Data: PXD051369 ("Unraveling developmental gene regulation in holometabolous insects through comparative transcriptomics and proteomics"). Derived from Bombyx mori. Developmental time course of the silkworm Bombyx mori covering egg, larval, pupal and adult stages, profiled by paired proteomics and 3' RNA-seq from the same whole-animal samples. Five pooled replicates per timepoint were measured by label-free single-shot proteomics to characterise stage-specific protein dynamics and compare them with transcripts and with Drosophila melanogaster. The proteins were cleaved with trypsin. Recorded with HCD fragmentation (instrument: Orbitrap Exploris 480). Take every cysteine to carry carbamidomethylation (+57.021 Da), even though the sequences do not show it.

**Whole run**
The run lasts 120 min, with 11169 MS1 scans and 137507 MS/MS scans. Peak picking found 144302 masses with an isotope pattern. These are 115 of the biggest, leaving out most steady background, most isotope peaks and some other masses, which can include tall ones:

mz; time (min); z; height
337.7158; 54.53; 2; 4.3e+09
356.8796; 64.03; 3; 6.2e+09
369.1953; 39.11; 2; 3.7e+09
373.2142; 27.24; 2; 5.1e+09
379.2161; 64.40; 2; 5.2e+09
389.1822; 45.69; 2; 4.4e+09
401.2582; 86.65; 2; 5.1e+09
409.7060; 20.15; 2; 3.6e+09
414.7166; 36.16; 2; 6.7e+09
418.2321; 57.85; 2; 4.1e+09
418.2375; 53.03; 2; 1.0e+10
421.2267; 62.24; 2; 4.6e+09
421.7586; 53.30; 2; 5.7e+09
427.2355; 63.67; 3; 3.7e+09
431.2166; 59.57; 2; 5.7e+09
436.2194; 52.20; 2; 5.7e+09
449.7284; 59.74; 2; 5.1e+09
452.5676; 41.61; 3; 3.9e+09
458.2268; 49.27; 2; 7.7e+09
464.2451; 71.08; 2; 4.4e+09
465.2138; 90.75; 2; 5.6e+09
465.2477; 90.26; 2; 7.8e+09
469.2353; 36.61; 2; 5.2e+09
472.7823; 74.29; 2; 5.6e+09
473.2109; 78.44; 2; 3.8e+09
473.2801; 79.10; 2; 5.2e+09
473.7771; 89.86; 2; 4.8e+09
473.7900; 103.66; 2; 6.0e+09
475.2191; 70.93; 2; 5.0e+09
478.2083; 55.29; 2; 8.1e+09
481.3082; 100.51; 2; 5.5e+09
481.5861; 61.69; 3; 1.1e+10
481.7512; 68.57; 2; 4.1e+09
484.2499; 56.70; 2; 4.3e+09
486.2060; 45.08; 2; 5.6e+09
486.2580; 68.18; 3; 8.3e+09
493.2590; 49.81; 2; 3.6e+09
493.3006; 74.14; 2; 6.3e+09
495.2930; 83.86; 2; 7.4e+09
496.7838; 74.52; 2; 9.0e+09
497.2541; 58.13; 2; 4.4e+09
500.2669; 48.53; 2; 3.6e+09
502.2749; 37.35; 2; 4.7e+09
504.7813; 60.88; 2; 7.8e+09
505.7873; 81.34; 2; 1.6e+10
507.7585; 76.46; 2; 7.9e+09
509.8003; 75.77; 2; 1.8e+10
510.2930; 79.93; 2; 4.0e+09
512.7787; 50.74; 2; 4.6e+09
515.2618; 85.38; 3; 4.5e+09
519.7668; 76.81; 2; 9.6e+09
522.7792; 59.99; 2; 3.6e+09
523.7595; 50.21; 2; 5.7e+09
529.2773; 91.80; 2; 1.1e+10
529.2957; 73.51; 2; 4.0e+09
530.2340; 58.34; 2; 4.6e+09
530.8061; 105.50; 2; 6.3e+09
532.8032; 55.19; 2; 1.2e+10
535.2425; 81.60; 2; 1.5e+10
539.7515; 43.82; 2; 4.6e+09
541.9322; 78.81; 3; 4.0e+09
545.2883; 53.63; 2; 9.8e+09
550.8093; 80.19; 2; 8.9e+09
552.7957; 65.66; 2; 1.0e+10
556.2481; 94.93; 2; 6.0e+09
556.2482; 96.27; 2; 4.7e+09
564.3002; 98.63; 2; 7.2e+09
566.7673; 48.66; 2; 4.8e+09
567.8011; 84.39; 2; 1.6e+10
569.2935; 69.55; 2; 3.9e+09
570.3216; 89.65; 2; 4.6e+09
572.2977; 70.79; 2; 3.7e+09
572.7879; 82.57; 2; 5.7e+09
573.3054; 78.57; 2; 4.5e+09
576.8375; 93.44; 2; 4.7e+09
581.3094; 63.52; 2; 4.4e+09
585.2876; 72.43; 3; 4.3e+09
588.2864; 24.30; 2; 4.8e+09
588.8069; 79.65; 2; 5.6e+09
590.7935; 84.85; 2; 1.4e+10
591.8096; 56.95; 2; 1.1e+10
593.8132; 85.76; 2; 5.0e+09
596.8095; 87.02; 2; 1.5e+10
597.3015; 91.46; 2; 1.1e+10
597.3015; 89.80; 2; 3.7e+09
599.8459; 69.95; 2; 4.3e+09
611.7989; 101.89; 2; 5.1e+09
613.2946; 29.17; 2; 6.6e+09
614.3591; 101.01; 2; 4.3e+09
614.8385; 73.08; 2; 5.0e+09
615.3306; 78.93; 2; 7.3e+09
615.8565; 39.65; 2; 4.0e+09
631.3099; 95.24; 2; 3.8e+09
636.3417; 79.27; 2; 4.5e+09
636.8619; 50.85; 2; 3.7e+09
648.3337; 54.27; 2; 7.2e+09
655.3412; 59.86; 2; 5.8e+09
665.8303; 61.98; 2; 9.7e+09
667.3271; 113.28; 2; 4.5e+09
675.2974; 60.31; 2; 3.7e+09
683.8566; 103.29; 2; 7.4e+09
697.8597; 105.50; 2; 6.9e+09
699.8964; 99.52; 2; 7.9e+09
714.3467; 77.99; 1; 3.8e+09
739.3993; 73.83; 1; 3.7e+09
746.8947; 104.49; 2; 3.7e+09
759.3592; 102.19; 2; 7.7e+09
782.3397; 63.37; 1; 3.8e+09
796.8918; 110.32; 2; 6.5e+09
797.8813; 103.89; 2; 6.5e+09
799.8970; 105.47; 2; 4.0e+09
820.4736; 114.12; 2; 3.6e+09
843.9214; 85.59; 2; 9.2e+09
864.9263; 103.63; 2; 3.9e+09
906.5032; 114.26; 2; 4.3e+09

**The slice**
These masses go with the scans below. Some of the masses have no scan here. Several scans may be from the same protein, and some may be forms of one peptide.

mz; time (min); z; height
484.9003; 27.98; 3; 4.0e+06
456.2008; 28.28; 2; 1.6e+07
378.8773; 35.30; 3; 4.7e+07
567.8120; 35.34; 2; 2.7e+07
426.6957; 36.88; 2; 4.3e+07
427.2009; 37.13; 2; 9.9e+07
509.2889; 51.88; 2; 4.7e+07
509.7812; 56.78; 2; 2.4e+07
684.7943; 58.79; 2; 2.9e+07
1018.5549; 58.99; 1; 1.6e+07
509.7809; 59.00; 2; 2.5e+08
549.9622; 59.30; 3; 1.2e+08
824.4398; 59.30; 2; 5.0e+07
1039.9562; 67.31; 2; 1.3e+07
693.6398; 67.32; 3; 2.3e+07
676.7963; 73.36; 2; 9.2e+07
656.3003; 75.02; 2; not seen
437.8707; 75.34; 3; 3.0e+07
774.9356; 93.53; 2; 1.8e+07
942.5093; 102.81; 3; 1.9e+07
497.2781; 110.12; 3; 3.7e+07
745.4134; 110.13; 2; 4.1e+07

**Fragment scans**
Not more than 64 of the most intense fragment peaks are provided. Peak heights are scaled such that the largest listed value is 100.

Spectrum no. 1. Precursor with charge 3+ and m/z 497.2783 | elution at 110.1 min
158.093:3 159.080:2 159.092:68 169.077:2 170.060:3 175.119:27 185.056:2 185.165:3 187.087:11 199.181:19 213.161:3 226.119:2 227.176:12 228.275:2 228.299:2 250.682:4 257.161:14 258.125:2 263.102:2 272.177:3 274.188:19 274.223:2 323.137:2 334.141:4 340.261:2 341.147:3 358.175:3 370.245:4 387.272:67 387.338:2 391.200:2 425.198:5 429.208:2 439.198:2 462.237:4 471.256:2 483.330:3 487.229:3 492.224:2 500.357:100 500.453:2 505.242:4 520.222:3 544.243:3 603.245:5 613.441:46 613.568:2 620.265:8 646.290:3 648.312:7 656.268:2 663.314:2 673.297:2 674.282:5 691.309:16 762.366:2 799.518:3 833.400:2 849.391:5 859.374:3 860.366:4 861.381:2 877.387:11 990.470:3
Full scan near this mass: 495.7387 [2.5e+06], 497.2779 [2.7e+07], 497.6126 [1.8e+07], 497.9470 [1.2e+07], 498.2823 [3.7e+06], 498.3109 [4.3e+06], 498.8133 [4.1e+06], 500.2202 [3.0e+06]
Putative peptide: DNKFDAWLIIVR
Estimated probability: 0.99
Source protein: Hemocytin (P98092)
Annotated peaks:
* 158.093 = y1-NH3
* 159.092 = Imm-W
* 175.119 = y1
* 185.165 = internal IV-CO
* 199.181 = internal LI-CO
* 213.161 = internal IV
* 227.176 = internal LI
* 250.682 = y4++
* 257.161 = y2-NH3
* 258.125 = internal AW
* 263.102 = internal FD
* 274.188 = y2
* 334.141 = internal FDA
* 340.261 = internal LII
* 341.147 = b3-NH3
* 358.175 = b3
* 370.245 = y3-NH3
* 387.272 = y3
* 391.200 = internal KFD
* 439.198 = b7++
* 462.237 = internal KFDA
* 483.330 = y4-NH3
* 487.229 = b4-H2O
* 500.357 = y4
* 505.242 = b4
* 520.222 = internal FDAW
* 603.245 = b5-NH3
* 613.441 = y5
* 620.265 = b5
* 663.314 = a6
* 673.297 = b6-H2O
* 674.282 = b6-NH3
* 691.309 = b6
* 799.518 = y6
* 849.391 = a7
* 859.374 = b7-H2O
* 860.366 = b7-NH3
* 877.387 = b7
* 990.470 = b8

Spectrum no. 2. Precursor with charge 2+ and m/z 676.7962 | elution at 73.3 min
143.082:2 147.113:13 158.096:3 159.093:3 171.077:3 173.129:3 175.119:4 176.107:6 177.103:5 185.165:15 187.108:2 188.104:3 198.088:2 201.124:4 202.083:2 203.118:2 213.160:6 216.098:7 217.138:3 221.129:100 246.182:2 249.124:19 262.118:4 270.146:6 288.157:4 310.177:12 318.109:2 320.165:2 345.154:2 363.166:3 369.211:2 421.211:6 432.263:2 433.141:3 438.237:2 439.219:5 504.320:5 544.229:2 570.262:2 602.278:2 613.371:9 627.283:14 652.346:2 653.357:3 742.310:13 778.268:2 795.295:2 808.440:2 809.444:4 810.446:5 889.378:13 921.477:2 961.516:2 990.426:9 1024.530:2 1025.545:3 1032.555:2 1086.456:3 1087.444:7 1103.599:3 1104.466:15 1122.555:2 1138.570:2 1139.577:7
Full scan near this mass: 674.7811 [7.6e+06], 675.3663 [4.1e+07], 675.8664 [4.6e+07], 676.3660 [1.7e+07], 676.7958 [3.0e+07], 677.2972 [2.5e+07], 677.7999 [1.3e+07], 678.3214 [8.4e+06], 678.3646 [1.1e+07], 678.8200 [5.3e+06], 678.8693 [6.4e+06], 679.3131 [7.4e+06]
Putative peptide: TFNTFDGMEYK
Estimated probability: 0.99
Source protein: Hemocytin (P98092)
Annotated peaks:
* 147.113 = y1
* 188.104 = internal NT-CO
* 198.088 = internal NT-H2O
* 216.098 = internal NT
* 221.129 = a2
* 249.124 = b2
* 262.118 = internal FN
* 310.177 = y2
* 345.154 = b3-H2O
* 363.166 = b3
* 421.211 = y3-H2O
* 433.141 = internal DGME
* 439.219 = y3
* 544.229 = y9-NH3++
* 570.262 = y4
* 627.283 = y5
* 742.310 = y6
* 889.378 = y7
* 990.426 = y8
* 1086.456 = y9-H2O
* 1087.444 = y9-NH3
* 1104.466 = y9

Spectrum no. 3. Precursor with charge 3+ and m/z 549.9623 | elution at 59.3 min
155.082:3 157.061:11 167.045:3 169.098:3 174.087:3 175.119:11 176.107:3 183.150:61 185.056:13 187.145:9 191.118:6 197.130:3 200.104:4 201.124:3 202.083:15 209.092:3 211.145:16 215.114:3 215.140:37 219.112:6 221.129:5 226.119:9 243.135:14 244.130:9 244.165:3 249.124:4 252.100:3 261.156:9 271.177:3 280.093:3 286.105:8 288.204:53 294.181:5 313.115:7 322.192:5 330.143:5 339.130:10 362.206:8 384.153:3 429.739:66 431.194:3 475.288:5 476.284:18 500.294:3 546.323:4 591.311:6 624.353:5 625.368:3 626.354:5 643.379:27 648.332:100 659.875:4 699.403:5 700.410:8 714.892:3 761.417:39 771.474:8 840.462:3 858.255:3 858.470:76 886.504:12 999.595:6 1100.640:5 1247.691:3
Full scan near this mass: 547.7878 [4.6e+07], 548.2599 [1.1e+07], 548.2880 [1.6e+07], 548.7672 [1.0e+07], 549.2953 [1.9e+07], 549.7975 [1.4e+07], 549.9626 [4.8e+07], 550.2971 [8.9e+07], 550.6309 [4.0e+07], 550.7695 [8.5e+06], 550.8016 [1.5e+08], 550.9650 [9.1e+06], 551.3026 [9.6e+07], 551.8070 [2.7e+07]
Putative peptide: SNQAFTLDKPALTNK
Estimated probability: 0.99
Source protein: Hemocytin (P98092)
Annotated peaks:
* 174.087 = a2
* 185.056 = b2-NH3
* 202.083 = b2
* 244.130 = y2-NH3
* 261.156 = y2
* 313.115 = b3-NH3
* 322.192 = y6++
* 330.143 = b3
* 362.206 = y3
* 384.153 = b4-NH3
* 475.288 = y4
* 500.294 = y9++
* 546.323 = y5
* 624.353 = y11++
* 625.368 = y6-H2O
* 626.354 = y6-NH3
* 643.379 = y6
* 659.875 = y12++
* 714.892 = y13-H2O++
* 771.474 = y7
* 886.504 = y8
* 999.595 = y9
* 1100.640 = y10
* 1247.691 = y11
Likely interfering peptide: LEPIGDSTLR (2+, m/z 550.80): y1 175.119, b2 243.135, y2 288.204, y4 476.284, y5 591.311, y6 648.332, y7 761.417, y8 858.470

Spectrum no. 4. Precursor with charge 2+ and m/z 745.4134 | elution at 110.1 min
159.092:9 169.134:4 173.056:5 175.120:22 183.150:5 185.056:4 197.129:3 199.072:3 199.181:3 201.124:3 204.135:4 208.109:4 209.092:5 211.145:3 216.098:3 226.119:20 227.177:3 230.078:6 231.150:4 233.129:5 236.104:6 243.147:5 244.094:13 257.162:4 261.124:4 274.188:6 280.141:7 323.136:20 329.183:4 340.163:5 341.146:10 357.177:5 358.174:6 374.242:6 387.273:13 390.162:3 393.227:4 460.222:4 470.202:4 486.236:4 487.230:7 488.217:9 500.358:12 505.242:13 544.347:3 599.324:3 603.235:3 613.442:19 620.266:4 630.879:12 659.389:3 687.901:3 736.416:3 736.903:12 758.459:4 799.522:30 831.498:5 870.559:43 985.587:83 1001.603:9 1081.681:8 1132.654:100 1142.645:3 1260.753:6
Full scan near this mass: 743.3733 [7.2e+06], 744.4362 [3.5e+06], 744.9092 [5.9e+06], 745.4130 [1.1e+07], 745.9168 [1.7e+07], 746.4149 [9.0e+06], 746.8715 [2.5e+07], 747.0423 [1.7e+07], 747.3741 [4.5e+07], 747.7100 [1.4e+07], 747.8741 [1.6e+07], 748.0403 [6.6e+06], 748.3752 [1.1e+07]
The same neutral mass as scan 1, in a different charge state and at about the same time. Recurring here: scan 1's b4, b5, y1, y2, y3, y4, y5 and y6.
Putative peptide: DNKFDAWLIIVR
Estimated probability: 0.99
Source protein: Hemocytin (P98092)
Annotated peaks:
* 159.092 = Imm-W
* 175.120 = y1
* 199.181 = internal LI-CO
* 227.177 = internal LI
* 230.078 = b2
* 243.147 = internal NK
* 257.162 = y2-NH3
* 274.188 = y2
* 340.163 = b3-H2O
* 341.146 = b3-NH3
* 358.174 = b3
* 387.273 = y3
* 486.236 = internal DAWL
* 487.230 = b4-H2O
* 488.217 = b4-NH3
* 500.358 = y4
* 505.242 = b4
* 613.442 = y5
* 620.266 = b5
* 630.879 = y10++
* 687.901 = y11++
* 736.416 = prec-H2O++
* 736.903 = prec-NH3++
* 799.522 = y6
* 870.559 = y7
* 985.587 = y8
* 1132.654 = y9
* 1260.753 = y10

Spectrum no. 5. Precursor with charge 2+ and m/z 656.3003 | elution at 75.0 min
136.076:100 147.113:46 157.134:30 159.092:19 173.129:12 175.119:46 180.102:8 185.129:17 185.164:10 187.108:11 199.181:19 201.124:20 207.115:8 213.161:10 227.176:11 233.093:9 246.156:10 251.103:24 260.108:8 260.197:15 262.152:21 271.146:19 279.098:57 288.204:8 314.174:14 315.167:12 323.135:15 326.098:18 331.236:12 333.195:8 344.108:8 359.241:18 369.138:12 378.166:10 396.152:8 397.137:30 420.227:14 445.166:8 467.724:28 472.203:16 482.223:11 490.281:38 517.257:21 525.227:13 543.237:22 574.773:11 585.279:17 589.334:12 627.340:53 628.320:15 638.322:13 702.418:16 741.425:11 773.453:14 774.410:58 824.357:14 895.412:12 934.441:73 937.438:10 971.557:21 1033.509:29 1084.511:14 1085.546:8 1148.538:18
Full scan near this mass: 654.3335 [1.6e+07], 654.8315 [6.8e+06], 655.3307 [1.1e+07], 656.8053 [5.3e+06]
Putative peptide: YDVCFHMLAR
Estimated probability: 0.99
Source protein: Hemocytin (P98092)
Annotated peaks:
* 136.076 = Imm-Y
* 157.134 = internal LA-CO
* 175.119 = y1
* 185.129 = internal LA
* 246.156 = y2
* 251.103 = a2
* 260.108 = internal VC
* 279.098 = b2
* 314.174 = y5++
* 359.241 = y3
* 378.166 = b3
* 445.166 = internal CFH
* 467.724 = y7++
* 490.281 = y4
* 517.257 = y8++
* 574.773 = y9++
* 627.340 = y5
* 774.410 = y6
* 934.441 = y7
* 1033.509 = y8
* 1148.538 = y9

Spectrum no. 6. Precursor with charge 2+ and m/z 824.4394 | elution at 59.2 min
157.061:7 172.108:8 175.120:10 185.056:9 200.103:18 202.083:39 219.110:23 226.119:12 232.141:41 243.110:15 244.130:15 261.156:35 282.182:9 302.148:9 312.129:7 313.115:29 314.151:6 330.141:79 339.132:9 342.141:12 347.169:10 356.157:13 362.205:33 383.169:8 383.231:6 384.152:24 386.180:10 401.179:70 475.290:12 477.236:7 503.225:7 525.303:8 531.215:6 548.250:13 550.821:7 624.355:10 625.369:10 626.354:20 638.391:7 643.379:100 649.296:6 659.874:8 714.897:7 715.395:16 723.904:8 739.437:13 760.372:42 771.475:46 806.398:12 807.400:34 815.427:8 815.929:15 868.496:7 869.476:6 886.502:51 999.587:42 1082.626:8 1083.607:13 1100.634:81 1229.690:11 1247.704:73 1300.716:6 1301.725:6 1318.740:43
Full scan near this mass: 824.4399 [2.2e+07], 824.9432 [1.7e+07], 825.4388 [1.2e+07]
Same neutral mass as scan 3, in a different charge state and at about the same time. The peaks in common include scan 3's y6, y7, y8, y9, y10, y11, y11++ and y12++.
Putative peptide: SNQAFTLDKPALTNK
Estimated probability: 0.99
Source protein: Hemocytin (P98092)
Annotated peaks:
* 172.108 = internal QA-CO
* 185.056 = b2-NH3
* 200.103 = internal QA
* 202.083 = b2
* 243.110 = internal NQ
* 244.130 = y2-NH3
* 261.156 = y2
* 282.182 = internal PAL
* 302.148 = a3
* 312.129 = b3-H2O
* 313.115 = b3-NH3
* 330.141 = b3
* 347.169 = internal QAF
* 362.205 = y3
* 383.169 = b4-H2O
* 383.231 = internal PALT
* 384.152 = b4-NH3
* 401.179 = b4
* 475.290 = y4
* 477.236 = internal FTLD
* 548.250 = b5
* 550.821 = y10++
* 624.355 = y11++
* 625.369 = y6-H2O
* 626.354 = y6-NH3
* 643.379 = y6
* 649.296 = b6
* 659.874 = y12++
* 714.897 = y13-H2O++
* 715.395 = y13-NH3++
* 723.904 = y13++
* 771.475 = y7
* 815.929 = prec-NH3++
* 868.496 = y8-H2O
* 869.476 = y8-NH3
* 886.502 = y8
* 999.587 = y9
* 1082.626 = y10-H2O
* 1083.607 = y10-NH3
* 1100.634 = y10
* 1229.690 = y11-H2O
* 1247.704 = y11
* 1301.725 = y12-NH3
* 1318.740 = y12

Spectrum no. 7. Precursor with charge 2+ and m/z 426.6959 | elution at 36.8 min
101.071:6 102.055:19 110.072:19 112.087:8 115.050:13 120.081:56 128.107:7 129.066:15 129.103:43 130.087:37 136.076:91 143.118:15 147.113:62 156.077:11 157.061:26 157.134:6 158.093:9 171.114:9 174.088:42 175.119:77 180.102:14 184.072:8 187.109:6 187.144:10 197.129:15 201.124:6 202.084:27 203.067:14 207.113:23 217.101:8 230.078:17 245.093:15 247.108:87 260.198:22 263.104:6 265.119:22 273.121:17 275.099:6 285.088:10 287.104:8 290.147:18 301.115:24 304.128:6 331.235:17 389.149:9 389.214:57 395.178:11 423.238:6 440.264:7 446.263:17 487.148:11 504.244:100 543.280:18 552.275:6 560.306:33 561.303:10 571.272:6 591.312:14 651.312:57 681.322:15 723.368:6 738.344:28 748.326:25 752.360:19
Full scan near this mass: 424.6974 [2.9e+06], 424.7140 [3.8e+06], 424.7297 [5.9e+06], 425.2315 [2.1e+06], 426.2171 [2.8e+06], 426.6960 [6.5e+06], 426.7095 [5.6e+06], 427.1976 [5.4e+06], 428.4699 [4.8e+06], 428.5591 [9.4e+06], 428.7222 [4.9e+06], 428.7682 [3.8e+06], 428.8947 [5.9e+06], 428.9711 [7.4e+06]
Putative peptide: NSFDVDR
Estimated probability: 0.99
Source protein: Hemocytin (P98092)
Annotated peaks:
* 112.087 = Imm-R-NH3
* 120.081 = Imm-F
* 158.093 = y1-NH3
* 174.088 = a2
* 175.119 = y1
* 184.072 = b2-H2O
* 202.084 = b2
* 273.121 = y2-NH3
* 290.147 = y2
* 389.214 = y3
* 504.244 = y4
* 651.312 = y5
* 738.344 = y6

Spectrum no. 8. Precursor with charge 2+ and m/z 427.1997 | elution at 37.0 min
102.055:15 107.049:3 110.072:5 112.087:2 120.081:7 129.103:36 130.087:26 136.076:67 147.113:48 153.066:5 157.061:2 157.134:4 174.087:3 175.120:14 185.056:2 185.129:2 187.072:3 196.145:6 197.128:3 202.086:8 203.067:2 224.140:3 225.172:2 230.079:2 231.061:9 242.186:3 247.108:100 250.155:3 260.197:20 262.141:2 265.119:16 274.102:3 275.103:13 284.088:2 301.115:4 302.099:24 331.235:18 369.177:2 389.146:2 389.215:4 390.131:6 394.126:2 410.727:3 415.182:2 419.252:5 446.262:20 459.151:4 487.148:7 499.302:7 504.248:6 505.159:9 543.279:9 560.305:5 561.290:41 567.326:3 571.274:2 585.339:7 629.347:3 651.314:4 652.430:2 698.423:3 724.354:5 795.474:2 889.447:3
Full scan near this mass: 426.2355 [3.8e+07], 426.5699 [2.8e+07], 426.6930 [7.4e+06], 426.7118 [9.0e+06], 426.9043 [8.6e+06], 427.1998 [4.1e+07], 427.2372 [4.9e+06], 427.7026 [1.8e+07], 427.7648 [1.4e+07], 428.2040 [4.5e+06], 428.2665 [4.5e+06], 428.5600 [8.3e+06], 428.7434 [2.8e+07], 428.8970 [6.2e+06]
Putative peptide: NSFDVDR with an M+1 precursor
Estimated probability: 0.60
Alternatives: something unlisted (prob. 0.40)
Source protein: Hemocytin (P98092), if the peptide is right
Annotated peaks:
* 112.087 = Imm-R-NH3
* 120.081 = Imm-F
* 174.087 = a2
* 175.120 = y1
* 185.056 = b2-NH3
* 202.086 = b2
* 389.215 = y3
* 504.248 = y4
* 651.314 = y5

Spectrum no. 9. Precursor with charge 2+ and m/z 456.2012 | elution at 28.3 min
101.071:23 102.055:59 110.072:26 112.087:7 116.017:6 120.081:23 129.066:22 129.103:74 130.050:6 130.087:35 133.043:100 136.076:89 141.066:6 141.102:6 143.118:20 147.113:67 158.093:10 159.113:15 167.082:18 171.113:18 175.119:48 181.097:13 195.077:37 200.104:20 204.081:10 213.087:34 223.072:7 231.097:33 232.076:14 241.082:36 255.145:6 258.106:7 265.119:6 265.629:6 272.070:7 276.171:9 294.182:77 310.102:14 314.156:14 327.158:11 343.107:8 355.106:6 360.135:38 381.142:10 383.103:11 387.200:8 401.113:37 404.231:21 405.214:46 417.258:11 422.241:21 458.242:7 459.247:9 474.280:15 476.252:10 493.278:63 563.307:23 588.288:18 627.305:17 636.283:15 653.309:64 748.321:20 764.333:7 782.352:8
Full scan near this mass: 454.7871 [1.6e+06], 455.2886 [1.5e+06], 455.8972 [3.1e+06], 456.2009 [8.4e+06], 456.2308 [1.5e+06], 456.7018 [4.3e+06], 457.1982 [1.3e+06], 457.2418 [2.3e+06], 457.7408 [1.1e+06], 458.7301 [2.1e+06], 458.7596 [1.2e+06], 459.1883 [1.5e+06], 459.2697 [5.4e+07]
Putative peptide: EECAQFK
Estimated probability: 0.99
Source protein: Hemocytin (P98092)
Annotated peaks:
* 101.071 = Imm-Q
* 102.055 = a1
* 120.081 = Imm-F
* 129.103 = y1-H2O
* 130.087 = y1-NH3
* 133.043 = Imm-C(cam)
* 147.113 = y1
* 200.104 = internal AQ
* 204.081 = internal CA-CO
* 231.097 = a2
* 232.076 = internal CA
* 241.082 = b2-H2O
* 276.171 = y2-H2O
* 294.182 = y2
* 327.158 = y5++
* 360.135 = internal CAQ
* 401.113 = b3-H2O
* 404.231 = y3-H2O
* 405.214 = y3-NH3
* 422.241 = y3
* 476.252 = y4-NH3
* 493.278 = y4
* 636.283 = y5-NH3
* 653.309 = y5
* 782.352 = y6

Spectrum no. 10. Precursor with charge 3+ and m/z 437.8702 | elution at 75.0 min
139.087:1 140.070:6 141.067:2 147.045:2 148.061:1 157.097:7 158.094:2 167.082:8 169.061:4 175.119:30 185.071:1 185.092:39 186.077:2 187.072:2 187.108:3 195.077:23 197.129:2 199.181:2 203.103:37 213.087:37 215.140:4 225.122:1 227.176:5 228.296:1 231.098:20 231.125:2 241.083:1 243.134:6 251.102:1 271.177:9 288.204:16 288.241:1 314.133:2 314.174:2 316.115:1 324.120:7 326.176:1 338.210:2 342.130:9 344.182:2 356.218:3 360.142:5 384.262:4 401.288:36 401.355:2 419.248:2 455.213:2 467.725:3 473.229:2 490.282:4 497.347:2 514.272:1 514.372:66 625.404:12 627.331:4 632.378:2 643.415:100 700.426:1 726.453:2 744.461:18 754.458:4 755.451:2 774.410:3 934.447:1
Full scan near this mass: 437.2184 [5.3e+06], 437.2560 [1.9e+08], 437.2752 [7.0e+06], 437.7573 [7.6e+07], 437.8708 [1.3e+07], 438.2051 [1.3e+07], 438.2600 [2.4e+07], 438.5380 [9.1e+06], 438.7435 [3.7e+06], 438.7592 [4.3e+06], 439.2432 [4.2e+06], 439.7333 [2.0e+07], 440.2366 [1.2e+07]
Same neutral mass as scan 5, in a different charge state and at about the same time. Shared peaks include scan 5's y1, y4, y5++, y6, y7 and y7++.
Putative peptide: YDVCFHMLAR
Estimated probability: 0.80
Alternatives: YDVCFHMALR (prob. 0.10)
Source protein: Hemocytin (P98092), if the peptide is right
Annotated peaks, taking the likeliest candidate:
* 158.094 = y1-NH3
* 175.119 = y1
* 251.102 = a2
* 314.174 = y5++
* 467.725 = y7++
* 490.282 = y4
* 774.410 = y6
* 934.447 = y7

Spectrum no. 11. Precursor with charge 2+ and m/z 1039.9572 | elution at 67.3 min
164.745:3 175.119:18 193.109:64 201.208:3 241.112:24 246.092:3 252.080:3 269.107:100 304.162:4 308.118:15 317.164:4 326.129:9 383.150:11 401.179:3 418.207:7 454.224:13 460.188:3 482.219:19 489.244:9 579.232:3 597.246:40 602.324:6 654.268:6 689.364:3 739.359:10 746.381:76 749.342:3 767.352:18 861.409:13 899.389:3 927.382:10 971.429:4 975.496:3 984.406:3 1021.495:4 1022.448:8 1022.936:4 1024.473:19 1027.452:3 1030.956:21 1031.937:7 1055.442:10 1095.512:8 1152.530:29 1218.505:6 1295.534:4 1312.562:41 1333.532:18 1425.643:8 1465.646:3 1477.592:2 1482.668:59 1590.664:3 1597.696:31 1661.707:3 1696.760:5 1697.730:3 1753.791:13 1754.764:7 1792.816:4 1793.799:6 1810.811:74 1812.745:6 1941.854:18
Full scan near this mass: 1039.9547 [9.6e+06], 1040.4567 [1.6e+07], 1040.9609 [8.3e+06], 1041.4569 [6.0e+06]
Putative peptide: HMGGVDGLCGAYDGSLANER
Estimated probability: 0.99
Source protein: Hemocytin (P98092)
Annotated peaks:
* 175.119 = y1
* 241.112 = a2
* 246.092 = internal MGG
* 269.107 = b2
* 304.162 = y2
* 308.118 = b3-H2O
* 326.129 = b3
* 383.150 = b4
* 401.179 = y3-NH3
* 418.207 = y3
* 454.224 = a5
* 482.219 = b5
* 489.244 = y4
* 579.232 = b6-H2O
* 597.246 = b6
* 602.324 = y5
* 654.268 = b7
* 689.364 = y6
* 739.359 = a8
* 746.381 = y7
* 749.342 = b8-H2O
* 767.352 = b8
* 861.409 = y8
* 899.389 = a9
* 927.382 = b9
* 971.429 = y19++
* 984.406 = b10
* 1024.473 = y9
* 1027.452 = a11
* 1030.956 = prec-H2O++
* 1055.442 = b11
* 1095.512 = y10
* 1152.530 = y11
* 1218.505 = b12
* 1295.534 = y12-NH3
* 1312.562 = y12
* 1333.532 = b13
* 1425.643 = y13
* 1465.646 = y14-NH3
* 1477.592 = b15
* 1482.668 = y14
* 1590.664 = b16
* 1597.696 = y15
* 1661.707 = b17
* 1696.760 = y16
* 1753.791 = y17
* 1810.811 = y18
* 1941.854 = y19

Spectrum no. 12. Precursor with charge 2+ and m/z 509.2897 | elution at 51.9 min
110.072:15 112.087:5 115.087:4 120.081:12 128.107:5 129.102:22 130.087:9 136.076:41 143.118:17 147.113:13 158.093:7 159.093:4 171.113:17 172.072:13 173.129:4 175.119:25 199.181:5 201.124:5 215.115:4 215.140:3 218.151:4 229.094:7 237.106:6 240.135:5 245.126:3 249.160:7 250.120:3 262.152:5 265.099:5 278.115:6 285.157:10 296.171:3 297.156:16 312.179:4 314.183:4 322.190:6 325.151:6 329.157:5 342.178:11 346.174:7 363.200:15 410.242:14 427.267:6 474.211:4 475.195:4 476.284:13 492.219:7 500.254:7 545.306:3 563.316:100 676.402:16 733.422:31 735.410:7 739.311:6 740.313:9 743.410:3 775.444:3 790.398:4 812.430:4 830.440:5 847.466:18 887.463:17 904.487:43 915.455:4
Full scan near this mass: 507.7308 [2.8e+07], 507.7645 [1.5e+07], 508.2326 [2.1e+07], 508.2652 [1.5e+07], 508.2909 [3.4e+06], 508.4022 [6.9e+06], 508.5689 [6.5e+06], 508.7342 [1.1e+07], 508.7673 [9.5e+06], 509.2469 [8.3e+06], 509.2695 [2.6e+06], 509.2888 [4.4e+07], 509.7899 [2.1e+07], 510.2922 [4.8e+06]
Putative peptide: LGNGISITSR
Estimated probability: 0.99
Source protein: Hemocytin (P98092)
Annotated peaks:
* 112.087 = Imm-R-NH3
* 143.118 = a2
* 158.093 = y1-NH3
* 171.113 = b2
* 172.072 = internal GN
* 173.129 = internal IS-CO
* 175.119 = y1
* 201.124 = internal IS
* 215.140 = internal IT
* 229.094 = internal GNG
* 245.126 = y2-NH3
* 262.152 = y2
* 285.157 = b3
* 314.183 = a4
* 325.151 = b4-NH3
* 342.178 = b4
* 346.174 = y3-NH3
* 363.200 = y3
* 476.284 = y4
* 545.306 = y5-H2O
* 563.316 = y5
* 676.402 = y6
* 733.422 = y7
* 830.440 = y8-NH3
* 847.466 = y8
* 887.463 = y9-NH3
* 904.487 = y9

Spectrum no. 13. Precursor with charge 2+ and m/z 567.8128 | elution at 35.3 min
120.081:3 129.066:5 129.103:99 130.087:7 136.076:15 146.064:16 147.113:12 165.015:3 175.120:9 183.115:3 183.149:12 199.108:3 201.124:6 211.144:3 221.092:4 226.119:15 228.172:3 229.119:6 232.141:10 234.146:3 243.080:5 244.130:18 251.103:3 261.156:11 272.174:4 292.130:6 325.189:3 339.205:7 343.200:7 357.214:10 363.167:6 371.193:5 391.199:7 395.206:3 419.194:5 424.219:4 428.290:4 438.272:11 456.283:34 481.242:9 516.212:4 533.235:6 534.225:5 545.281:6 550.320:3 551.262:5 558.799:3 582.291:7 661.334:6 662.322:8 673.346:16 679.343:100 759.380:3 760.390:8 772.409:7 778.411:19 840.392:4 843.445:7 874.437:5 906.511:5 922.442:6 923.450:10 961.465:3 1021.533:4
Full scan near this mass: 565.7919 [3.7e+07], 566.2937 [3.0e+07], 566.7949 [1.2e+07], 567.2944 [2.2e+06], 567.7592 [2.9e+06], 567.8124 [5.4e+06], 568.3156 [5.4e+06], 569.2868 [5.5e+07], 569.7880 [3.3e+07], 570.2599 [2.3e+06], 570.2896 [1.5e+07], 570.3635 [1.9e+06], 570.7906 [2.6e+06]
Putative peptide: LDKVPTGYNK
Estimated probability: 0.99
Source protein: Hemocytin (P98092)
Annotated peaks:
* 129.103 = y1-H2O
* 130.087 = y1-NH3
* 136.076 = Imm-Y
* 147.113 = y1
* 199.108 = internal PT
* 201.124 = a2
* 221.092 = internal GY
* 228.172 = internal KV
* 229.119 = b2
* 244.130 = y2-NH3
* 261.156 = y2
* 339.205 = b3-H2O
* 343.200 = internal DKV
* 357.214 = b3
* 419.194 = internal PTGY
* 424.219 = y3
* 428.290 = a4
* 438.272 = b4-H2O
* 456.283 = b4
* 481.242 = y4
* 533.235 = internal PTGYN
* 582.291 = y5
* 661.334 = y6-H2O
* 662.322 = y6-NH3
* 679.343 = y6
* 778.411 = y7
* 906.511 = y8
* 1021.533 = y9

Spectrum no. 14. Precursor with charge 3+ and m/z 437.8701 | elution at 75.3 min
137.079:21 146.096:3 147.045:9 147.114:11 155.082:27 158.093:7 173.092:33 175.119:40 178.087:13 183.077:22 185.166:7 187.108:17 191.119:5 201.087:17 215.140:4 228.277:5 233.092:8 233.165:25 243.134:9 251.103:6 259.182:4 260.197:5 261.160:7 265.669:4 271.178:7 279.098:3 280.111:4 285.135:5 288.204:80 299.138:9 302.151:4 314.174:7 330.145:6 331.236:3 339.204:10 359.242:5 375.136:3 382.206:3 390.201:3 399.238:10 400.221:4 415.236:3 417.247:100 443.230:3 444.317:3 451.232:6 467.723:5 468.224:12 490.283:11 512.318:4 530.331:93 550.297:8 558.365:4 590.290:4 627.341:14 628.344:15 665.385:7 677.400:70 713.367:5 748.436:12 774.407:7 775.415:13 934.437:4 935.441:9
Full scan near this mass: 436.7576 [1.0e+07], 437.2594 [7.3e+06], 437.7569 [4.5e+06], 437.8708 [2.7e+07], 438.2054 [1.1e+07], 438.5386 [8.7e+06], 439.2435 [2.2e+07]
The same neutral mass as scan 5, in a different charge state and at about the same time. Shared peaks include scan 5's y1, y3, y4, y5, y5++, y6, y7 and y7++.
Putative peptide: YDVCFHMLAR
Estimated probability: 0.85
Alternatives: something unlisted (prob. 0.15)
Source protein: Hemocytin (P98092)
Annotated peaks:
* 158.093 = y1-NH3
* 175.119 = y1
* 251.103 = a2
* 279.098 = b2
* 314.174 = y5++
* 359.242 = y3
* 467.723 = y7++
* 490.283 = y4
* 627.341 = y5
* 774.407 = y6
* 934.437 = y7

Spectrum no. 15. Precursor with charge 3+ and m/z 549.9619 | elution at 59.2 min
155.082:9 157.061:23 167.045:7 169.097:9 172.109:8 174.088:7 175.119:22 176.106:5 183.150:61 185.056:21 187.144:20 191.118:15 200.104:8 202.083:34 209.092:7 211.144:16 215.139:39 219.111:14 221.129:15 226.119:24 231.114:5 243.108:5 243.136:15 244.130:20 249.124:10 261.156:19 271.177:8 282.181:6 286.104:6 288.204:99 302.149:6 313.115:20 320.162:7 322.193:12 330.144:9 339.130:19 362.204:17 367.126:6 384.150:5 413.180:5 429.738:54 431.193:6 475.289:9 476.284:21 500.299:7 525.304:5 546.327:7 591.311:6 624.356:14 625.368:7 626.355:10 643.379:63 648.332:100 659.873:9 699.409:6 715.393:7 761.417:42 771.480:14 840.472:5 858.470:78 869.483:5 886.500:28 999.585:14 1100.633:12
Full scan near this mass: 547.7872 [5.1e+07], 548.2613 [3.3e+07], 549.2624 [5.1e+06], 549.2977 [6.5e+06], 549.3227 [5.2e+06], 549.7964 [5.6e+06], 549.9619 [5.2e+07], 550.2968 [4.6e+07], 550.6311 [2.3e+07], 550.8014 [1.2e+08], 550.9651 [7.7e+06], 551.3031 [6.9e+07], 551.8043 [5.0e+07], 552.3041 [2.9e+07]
Same neutral mass as scan 6, at another charge and at about the same time. Shared peaks include that scan's y4, y6, y7, y8, y9, y10, y11++ and y12++.
Putative peptide: SNQAFTLDKPALTNK
Estimated probability: 0.99
Source protein: Hemocytin (P98092)
Annotated peaks:
* 174.088 = a2
* 185.056 = b2-NH3
* 202.083 = b2
* 244.130 = y2-NH3
* 261.156 = y2
* 282.181 = internal PAL
* 302.149 = a3
* 313.115 = b3-NH3
* 320.162 = internal AFT
* 322.193 = y6++
* 330.144 = b3
* 362.204 = y3
* 384.150 = b4-NH3
* 475.289 = y4
* 500.299 = y9++
* 546.327 = y5
* 624.356 = y11++
* 625.368 = y6-H2O
* 626.355 = y6-NH3
* 643.379 = y6
* 659.873 = y12++
* 715.393 = y13-NH3++
* 771.480 = y7
* 869.483 = y8-NH3
* 886.500 = y8
* 999.585 = y9
* 1100.633 = y10
Likely interfering peptide: LEPIGDSTLR (2+, m/z 550.80): y1 175.119, b2 243.136, y2 288.204, y4 476.284, y5 591.311, y6 648.332, y7 761.417, y8 858.470

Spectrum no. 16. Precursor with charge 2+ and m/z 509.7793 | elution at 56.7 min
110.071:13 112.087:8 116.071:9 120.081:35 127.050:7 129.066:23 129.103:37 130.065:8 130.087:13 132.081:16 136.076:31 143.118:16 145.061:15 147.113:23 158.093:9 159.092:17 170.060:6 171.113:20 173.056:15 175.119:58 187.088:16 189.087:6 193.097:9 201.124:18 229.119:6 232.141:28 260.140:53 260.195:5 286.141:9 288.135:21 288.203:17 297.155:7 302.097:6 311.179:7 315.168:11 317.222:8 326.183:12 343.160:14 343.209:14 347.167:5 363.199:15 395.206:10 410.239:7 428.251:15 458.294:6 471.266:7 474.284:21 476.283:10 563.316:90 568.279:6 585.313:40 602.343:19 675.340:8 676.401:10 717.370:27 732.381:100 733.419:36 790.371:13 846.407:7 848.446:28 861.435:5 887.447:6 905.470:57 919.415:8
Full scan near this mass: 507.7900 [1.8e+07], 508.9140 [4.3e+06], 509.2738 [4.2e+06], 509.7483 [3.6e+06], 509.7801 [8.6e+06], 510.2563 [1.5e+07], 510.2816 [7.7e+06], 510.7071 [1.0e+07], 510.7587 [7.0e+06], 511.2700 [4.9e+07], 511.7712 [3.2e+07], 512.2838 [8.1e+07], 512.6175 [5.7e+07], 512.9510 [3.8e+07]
Compared with scan 12, this peptide measures about 0.98 Da heavier. Shared peaks include scan 12's b2, y1, y3, y4, y5, y6 and y7. Moved by the same mass: that scan's b3 to 286.141, b4 to 343.160, y8 to 848.446, y9 to 905.470.
Putative peptide: LGN[+0.9840]GISITSR
Estimated probability: 0.99
Source protein: Hemocytin (P98092)
Annotated peaks:
* 112.087 = Imm-R-NH3
* 143.118 = a2
* 158.093 = y1-NH3
* 171.113 = b2
* 175.119 = y1
* 286.141 = b3
* 315.168 = a4
* 343.160 = b4
* 363.199 = y3
* 476.283 = y4
* 563.316 = y5
* 676.401 = y6
* 733.419 = y7
* 848.446 = y8
* 905.470 = y9

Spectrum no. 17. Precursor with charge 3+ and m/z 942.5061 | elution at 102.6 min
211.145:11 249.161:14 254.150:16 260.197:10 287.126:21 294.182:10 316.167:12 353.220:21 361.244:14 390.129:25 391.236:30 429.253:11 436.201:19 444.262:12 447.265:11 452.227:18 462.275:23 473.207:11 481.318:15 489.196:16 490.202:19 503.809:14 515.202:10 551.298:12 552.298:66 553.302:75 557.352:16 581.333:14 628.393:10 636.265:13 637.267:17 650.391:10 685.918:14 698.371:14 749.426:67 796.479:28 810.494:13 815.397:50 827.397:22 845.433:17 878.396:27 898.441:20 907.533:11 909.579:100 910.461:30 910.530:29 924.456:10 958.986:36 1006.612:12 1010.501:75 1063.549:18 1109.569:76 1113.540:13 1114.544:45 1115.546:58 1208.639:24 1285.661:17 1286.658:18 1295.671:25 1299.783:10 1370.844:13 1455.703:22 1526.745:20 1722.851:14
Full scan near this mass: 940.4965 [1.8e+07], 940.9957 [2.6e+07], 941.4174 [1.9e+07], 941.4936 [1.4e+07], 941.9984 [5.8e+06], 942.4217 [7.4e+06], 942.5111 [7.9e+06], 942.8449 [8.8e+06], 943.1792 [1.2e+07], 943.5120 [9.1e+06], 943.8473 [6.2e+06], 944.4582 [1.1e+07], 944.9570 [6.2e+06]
Putative peptide: LPAFKPGVVPPPVACSVVTCPAGYTLK
Estimated probability: 0.99
Source protein: Hemocytin (P98092)
Annotated peaks:
* 211.145 = b2
* 254.150 = internal PGV
* 260.197 = y2
* 294.182 = internal VPP
* 316.167 = internal PAF
* 353.220 = internal PGVV
* 361.244 = y3
* 391.236 = internal VPPP
* 429.253 = b4
* 444.262 = internal PAFK
* 462.275 = internal PPPVA
* 503.809 = b10++
* 557.352 = b5
* 581.333 = y5
* 650.391 = b13++
* 685.918 = b14++
* 749.426 = y7
* 810.494 = b8
* 910.461 = y17++
* 958.986 = y18++
* 1006.612 = b10
* 1010.501 = y9
* 1109.569 = y10
* 1208.639 = y11
* 1295.671 = y12
* 1299.783 = b13
* 1370.844 = b14
* 1455.703 = y13
* 1526.745 = y14
* 1722.851 = y16

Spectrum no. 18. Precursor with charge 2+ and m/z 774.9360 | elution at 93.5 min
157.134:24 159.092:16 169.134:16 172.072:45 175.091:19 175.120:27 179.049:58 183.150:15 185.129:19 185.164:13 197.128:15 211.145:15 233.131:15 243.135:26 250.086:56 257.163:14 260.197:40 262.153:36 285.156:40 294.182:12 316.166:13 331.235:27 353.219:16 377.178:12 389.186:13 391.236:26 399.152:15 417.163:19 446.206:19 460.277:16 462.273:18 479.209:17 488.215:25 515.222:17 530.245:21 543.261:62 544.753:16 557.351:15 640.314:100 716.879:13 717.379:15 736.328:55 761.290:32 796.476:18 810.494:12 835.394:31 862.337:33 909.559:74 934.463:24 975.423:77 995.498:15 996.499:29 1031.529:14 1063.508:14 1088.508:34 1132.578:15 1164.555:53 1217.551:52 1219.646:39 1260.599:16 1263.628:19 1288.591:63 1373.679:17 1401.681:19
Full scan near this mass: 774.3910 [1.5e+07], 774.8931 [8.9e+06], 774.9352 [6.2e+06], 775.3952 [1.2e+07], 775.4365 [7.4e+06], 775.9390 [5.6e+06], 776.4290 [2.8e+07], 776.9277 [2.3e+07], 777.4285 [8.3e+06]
Relative to scan 17, the neutral mass is about 1276.64 Da lighter. Shared peaks include that scan's b2, b5 and b8. Shifted by that mass: that scan's y16 to 446.206 (y4 here).
Putative peptide: LPAFKPGVVPPPVAC
Estimated probability: 0.99
Source protein: Hemocytin (P98092)
Annotated peaks:
* 179.049 = y1
* 183.150 = a2
* 211.145 = b2
* 250.086 = y2
* 294.182 = internal VPP
* 316.166 = internal PAF
* 353.219 = internal PGVV
* 391.236 = internal VPPP
* 446.206 = y4
* 462.273 = internal PPPVA
* 543.261 = y5
* 557.351 = b5
* 640.314 = y6
* 810.494 = b8
* 909.559 = b9

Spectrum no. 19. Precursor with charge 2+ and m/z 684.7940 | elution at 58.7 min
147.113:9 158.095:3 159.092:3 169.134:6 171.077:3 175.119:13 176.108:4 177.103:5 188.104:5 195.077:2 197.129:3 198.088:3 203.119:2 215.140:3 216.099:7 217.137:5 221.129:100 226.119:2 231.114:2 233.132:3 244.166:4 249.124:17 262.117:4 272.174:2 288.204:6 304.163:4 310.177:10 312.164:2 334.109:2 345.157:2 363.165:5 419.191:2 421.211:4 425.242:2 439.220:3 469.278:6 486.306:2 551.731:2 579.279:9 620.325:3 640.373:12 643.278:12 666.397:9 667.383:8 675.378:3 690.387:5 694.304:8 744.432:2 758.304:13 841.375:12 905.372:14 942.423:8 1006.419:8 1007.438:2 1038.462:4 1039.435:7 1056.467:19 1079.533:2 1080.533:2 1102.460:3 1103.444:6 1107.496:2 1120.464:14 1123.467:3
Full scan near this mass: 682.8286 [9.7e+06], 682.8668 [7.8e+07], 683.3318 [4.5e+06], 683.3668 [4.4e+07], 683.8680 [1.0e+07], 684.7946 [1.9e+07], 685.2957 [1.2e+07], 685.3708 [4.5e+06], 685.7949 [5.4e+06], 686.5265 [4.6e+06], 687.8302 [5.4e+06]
Against scan 2, the neutral mass is about 16.00 Da heavier. Recurring here: that scan's b2, b3, y1, y2 and y3. Moved by the same mass: scan 2's y5 to 643.278, y6 to 758.304, y7 to 905.372, y8 to 1006.419, y9 to 1120.464.
Putative peptide: TFNTFDGM[+15.9949]EYK
Estimated probability: 0.99
Source protein: Hemocytin (P98092)
Annotated peaks:
* 147.113 = y1
* 188.104 = internal NT-CO
* 198.088 = internal NT-H2O
* 216.099 = internal NT
* 221.129 = a2
* 231.114 = b2-H2O
* 249.124 = b2
* 262.117 = internal FN
* 310.177 = y2
* 334.109 = internal GM[+15.9949]E
* 345.157 = b3-H2O
* 363.165 = b3
* 421.211 = y3-H2O
* 439.220 = y3
* 551.731 = y9-H2O++
* 579.279 = y5-CH4SO
* 643.278 = y5
* 694.304 = y6-CH4SO
* 758.304 = y6
* 841.375 = y7-CH4SO
* 905.372 = y7
* 942.423 = y8-CH4SO
* 1006.419 = y8
* 1056.467 = y9-CH4SO
* 1102.460 = y9-H2O
* 1103.444 = y9-NH3
* 1120.464 = y9

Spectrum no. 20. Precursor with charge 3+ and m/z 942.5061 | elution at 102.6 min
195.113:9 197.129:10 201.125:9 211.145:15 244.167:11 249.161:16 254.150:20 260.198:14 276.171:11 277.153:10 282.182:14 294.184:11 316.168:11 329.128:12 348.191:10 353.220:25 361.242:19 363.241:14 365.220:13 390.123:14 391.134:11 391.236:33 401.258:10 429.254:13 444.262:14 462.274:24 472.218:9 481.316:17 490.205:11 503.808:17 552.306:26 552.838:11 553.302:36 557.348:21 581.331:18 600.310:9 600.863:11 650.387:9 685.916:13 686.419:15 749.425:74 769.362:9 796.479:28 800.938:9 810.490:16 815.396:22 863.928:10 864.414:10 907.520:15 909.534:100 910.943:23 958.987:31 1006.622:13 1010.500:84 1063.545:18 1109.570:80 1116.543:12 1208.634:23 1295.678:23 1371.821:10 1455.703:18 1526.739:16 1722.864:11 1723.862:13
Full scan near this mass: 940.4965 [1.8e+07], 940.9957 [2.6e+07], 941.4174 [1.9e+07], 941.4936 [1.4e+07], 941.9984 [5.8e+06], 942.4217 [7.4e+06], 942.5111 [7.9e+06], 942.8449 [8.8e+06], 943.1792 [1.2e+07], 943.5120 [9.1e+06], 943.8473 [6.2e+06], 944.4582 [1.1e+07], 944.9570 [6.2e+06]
Same precursor as scan 17 and at about the same time. Shared peaks include scan 17's y9, y10, y11, y12, y13, y14, y16 and y18++.
Putative peptide: LPAFKPGVVPPPVACSVVTCPAGYTLK
Estimated probability: 0.99
Source protein: Hemocytin (P98092)
Annotated peaks:
* 195.113 = internal PP
* 197.129 = internal VP
* 201.125 = internal VT
* 211.145 = b2
* 254.150 = internal PGV
* 260.198 = y2
* 276.171 = internal FK
* 282.182 = b3
* 294.184 = internal VPP
* 316.168 = internal PAF
* 329.128 = internal CPA
* 353.220 = internal PGVV
* 361.242 = y3
* 365.220 = internal PPVA
* 391.236 = internal VPPP
* 401.258 = a4
* 429.254 = b4
* 444.262 = internal PAFK
* 462.274 = internal PPPVA
* 503.808 = b10++
* 557.348 = b5
* 581.331 = y5
* 600.863 = b12++
* 685.916 = b14++
* 686.419 = b14++ 13C
* 749.425 = y7
* 800.938 = b16-NH3++
* 810.490 = b8
* 958.987 = y18++
* 1010.500 = y9
* 1109.570 = y10
* 1208.634 = y11
* 1295.678 = y12
* 1455.703 = y13
* 1526.739 = y14
* 1722.864 = y16
* 1723.862 = y16 13C

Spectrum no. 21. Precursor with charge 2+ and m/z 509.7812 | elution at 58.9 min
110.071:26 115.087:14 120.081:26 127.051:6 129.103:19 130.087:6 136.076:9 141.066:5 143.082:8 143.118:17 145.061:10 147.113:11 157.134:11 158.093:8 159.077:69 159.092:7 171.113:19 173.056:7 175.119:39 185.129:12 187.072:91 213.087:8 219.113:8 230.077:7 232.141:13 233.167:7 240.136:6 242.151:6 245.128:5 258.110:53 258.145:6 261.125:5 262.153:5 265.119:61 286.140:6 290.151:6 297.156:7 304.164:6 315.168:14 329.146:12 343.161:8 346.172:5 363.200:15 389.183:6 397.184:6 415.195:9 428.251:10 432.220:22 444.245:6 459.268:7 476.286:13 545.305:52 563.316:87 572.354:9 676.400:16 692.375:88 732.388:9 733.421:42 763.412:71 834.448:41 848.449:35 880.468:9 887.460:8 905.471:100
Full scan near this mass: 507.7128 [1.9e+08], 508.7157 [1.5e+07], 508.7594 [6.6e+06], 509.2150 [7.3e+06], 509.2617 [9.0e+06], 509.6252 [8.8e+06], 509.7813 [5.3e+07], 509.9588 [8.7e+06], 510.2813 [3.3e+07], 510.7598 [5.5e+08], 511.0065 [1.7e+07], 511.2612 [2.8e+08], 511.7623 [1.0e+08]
The same precursor as scan 16, but 2 min later. The peaks in common include that scan's y1, y3, y4, y5, y6, y7, y8 and y9.
Putative peptide: LGN[+0.9840]GISITSR
Estimated probability: 0.99
Source protein: Hemocytin (P98092)
Annotated peaks:
* 143.118 = a2
* 158.093 = y1-NH3
* 171.113 = b2
* 175.119 = y1
* 230.077 = internal GN[+0.9840]G
* 245.128 = y2-NH3
* 258.145 = a3
* 262.153 = y2
* 286.140 = b3
* 315.168 = a4
* 343.161 = b4
* 346.172 = y3-NH3
* 363.200 = y3
* 476.286 = y4
* 545.305 = y5-H2O
* 563.316 = y5
* 676.400 = y6
* 733.421 = y7
* 848.449 = y8
* 887.460 = y9-H2O
* 905.471 = y9

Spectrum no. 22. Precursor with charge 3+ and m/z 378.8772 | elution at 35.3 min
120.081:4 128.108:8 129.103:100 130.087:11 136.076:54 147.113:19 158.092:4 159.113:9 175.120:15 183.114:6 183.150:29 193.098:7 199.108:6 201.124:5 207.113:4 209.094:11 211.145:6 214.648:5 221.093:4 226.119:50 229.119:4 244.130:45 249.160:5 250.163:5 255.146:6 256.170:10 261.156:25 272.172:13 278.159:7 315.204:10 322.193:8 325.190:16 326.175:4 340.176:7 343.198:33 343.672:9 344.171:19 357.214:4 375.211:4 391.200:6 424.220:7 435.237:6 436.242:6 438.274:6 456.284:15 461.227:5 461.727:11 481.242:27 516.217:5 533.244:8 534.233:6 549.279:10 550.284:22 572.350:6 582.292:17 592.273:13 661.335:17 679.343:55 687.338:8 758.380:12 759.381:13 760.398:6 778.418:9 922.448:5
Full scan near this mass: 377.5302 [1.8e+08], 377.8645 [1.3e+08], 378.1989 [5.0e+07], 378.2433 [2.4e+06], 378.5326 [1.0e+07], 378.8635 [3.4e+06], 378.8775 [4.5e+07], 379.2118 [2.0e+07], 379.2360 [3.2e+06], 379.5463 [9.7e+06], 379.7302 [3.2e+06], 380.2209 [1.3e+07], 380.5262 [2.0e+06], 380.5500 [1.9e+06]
Same neutral mass as scan 13, at another charge and at about the same time. Shared peaks include scan 13's b4, y1, y2, y3, y4, y5, y6 and y7.
Putative peptide: LDKVPTGYNK
Estimated probability: 0.99
Source protein: Hemocytin (P98092)
Annotated peaks:
* 129.103 = y1-H2O
* 130.087 = y1-NH3
* 136.076 = Imm-Y
* 147.113 = y1
* 201.124 = a2
* 229.119 = b2
* 244.130 = y2-NH3
* 261.156 = y2
* 340.176 = y6++
* 343.198 = internal DKV
* 357.214 = b3
* 424.220 = y3
* 438.274 = b4-H2O
* 456.284 = b4
* 481.242 = y4
* 582.292 = y5
* 661.335 = y6-H2O
* 679.343 = y6
* 760.398 = y7-H2O
* 778.418 = y7

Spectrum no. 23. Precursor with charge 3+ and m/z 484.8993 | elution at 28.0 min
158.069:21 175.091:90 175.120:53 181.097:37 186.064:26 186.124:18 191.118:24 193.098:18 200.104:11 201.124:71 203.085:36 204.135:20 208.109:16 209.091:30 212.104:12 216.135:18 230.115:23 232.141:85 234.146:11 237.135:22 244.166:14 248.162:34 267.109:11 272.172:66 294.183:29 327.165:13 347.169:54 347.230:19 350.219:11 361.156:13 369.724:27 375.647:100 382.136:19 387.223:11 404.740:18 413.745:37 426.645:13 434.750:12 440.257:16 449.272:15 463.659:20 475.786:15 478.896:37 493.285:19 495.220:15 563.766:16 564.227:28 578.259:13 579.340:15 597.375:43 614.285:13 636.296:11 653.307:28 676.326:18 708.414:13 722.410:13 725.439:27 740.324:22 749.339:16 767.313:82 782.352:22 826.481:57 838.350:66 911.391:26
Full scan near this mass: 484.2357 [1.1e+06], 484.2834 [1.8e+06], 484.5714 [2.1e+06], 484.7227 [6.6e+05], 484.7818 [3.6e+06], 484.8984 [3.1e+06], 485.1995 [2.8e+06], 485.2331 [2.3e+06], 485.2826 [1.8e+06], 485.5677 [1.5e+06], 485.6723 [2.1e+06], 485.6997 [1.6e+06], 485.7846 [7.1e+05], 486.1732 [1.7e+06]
Relative to scan 9, this peptide measures about 541.29 Da heavier. Recurring here: scan 9's y2, y4, y5 and y6.
Putative peptide: QPTSKEECAQFK
Estimated probability: 0.90
Source protein: Hemocytin (P98092)
Annotated peaks:
* 208.109 = b2-H2O
* 209.091 = b2-NH3
* 294.183 = y2
* 327.165 = b3
* 478.896 = prec-H2O+++
* 493.285 = y4
* 563.766 = y9++
* 614.285 = y10++
* 653.307 = y5
* 782.352 = y6
* 911.391 = y7

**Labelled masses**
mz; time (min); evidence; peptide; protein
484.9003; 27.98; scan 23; QPTSKEECAQFK; Hemocytin (P98092)
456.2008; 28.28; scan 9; EECAQFK; Hemocytin (P98092)
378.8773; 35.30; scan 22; LDKVPTGYNK; Hemocytin (P98092)
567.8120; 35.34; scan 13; LDKVPTGYNK; Hemocytin (P98092)
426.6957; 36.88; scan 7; NSFDVDR; Hemocytin (P98092)
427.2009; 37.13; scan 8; NSFDVDR with an M+1 precursor (uncertain); Hemocytin (P98092), if the peptide is right
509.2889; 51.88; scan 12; LGNGISITSR; Hemocytin (P98092)
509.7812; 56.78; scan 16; LGN[+0.9840]GISITSR; Hemocytin (P98092)
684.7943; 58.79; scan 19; TFNTFDGM[+15.9949]EYK; Hemocytin (P98092)
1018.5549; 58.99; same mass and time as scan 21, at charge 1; LGN[+0.9840]GISITSR; Hemocytin (P98092)
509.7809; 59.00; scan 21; LGN[+0.9840]GISITSR; Hemocytin (P98092)
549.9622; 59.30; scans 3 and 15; SNQAFTLDKPALTNK; Hemocytin (P98092)
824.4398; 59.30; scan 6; SNQAFTLDKPALTNK; Hemocytin (P98092)
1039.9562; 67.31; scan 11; HMGGVDGLCGAYDGSLANER; Hemocytin (P98092)
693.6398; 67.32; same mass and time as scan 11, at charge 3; HMGGVDGLCGAYDGSLANER; Hemocytin (P98092)
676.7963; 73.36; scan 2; TFNTFDGMEYK; Hemocytin (P98092)
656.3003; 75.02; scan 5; YDVCFHMLAR; Hemocytin (P98092)
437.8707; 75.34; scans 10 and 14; YDVCFHMLAR; Hemocytin (P98092)
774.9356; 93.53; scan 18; LPAFKPGVVPPPVAC; Hemocytin (P98092)
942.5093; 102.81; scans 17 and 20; LPAFKPGVVPPPVACSVVTCPAGYTLK; Hemocytin (P98092)
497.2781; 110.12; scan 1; DNKFDAWLIIVR; Hemocytin (P98092)
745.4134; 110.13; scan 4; DNKFDAWLIIVR; Hemocytin (P98092)

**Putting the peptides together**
- Scans 1, 2, 3, 4, 5, 6, 7, 9, 11, 12, 13, 14, 15, 16, 17, 18, 19, 20, 21, 22 and 23: 12 peptides of Hemocytin (P98092). These scans cover residues 1538-1564, 1569-1605, 1627-1659, 1708-1724 and 1746-1765 of its 3133 residues. Scans 8 and 10 may belong here too.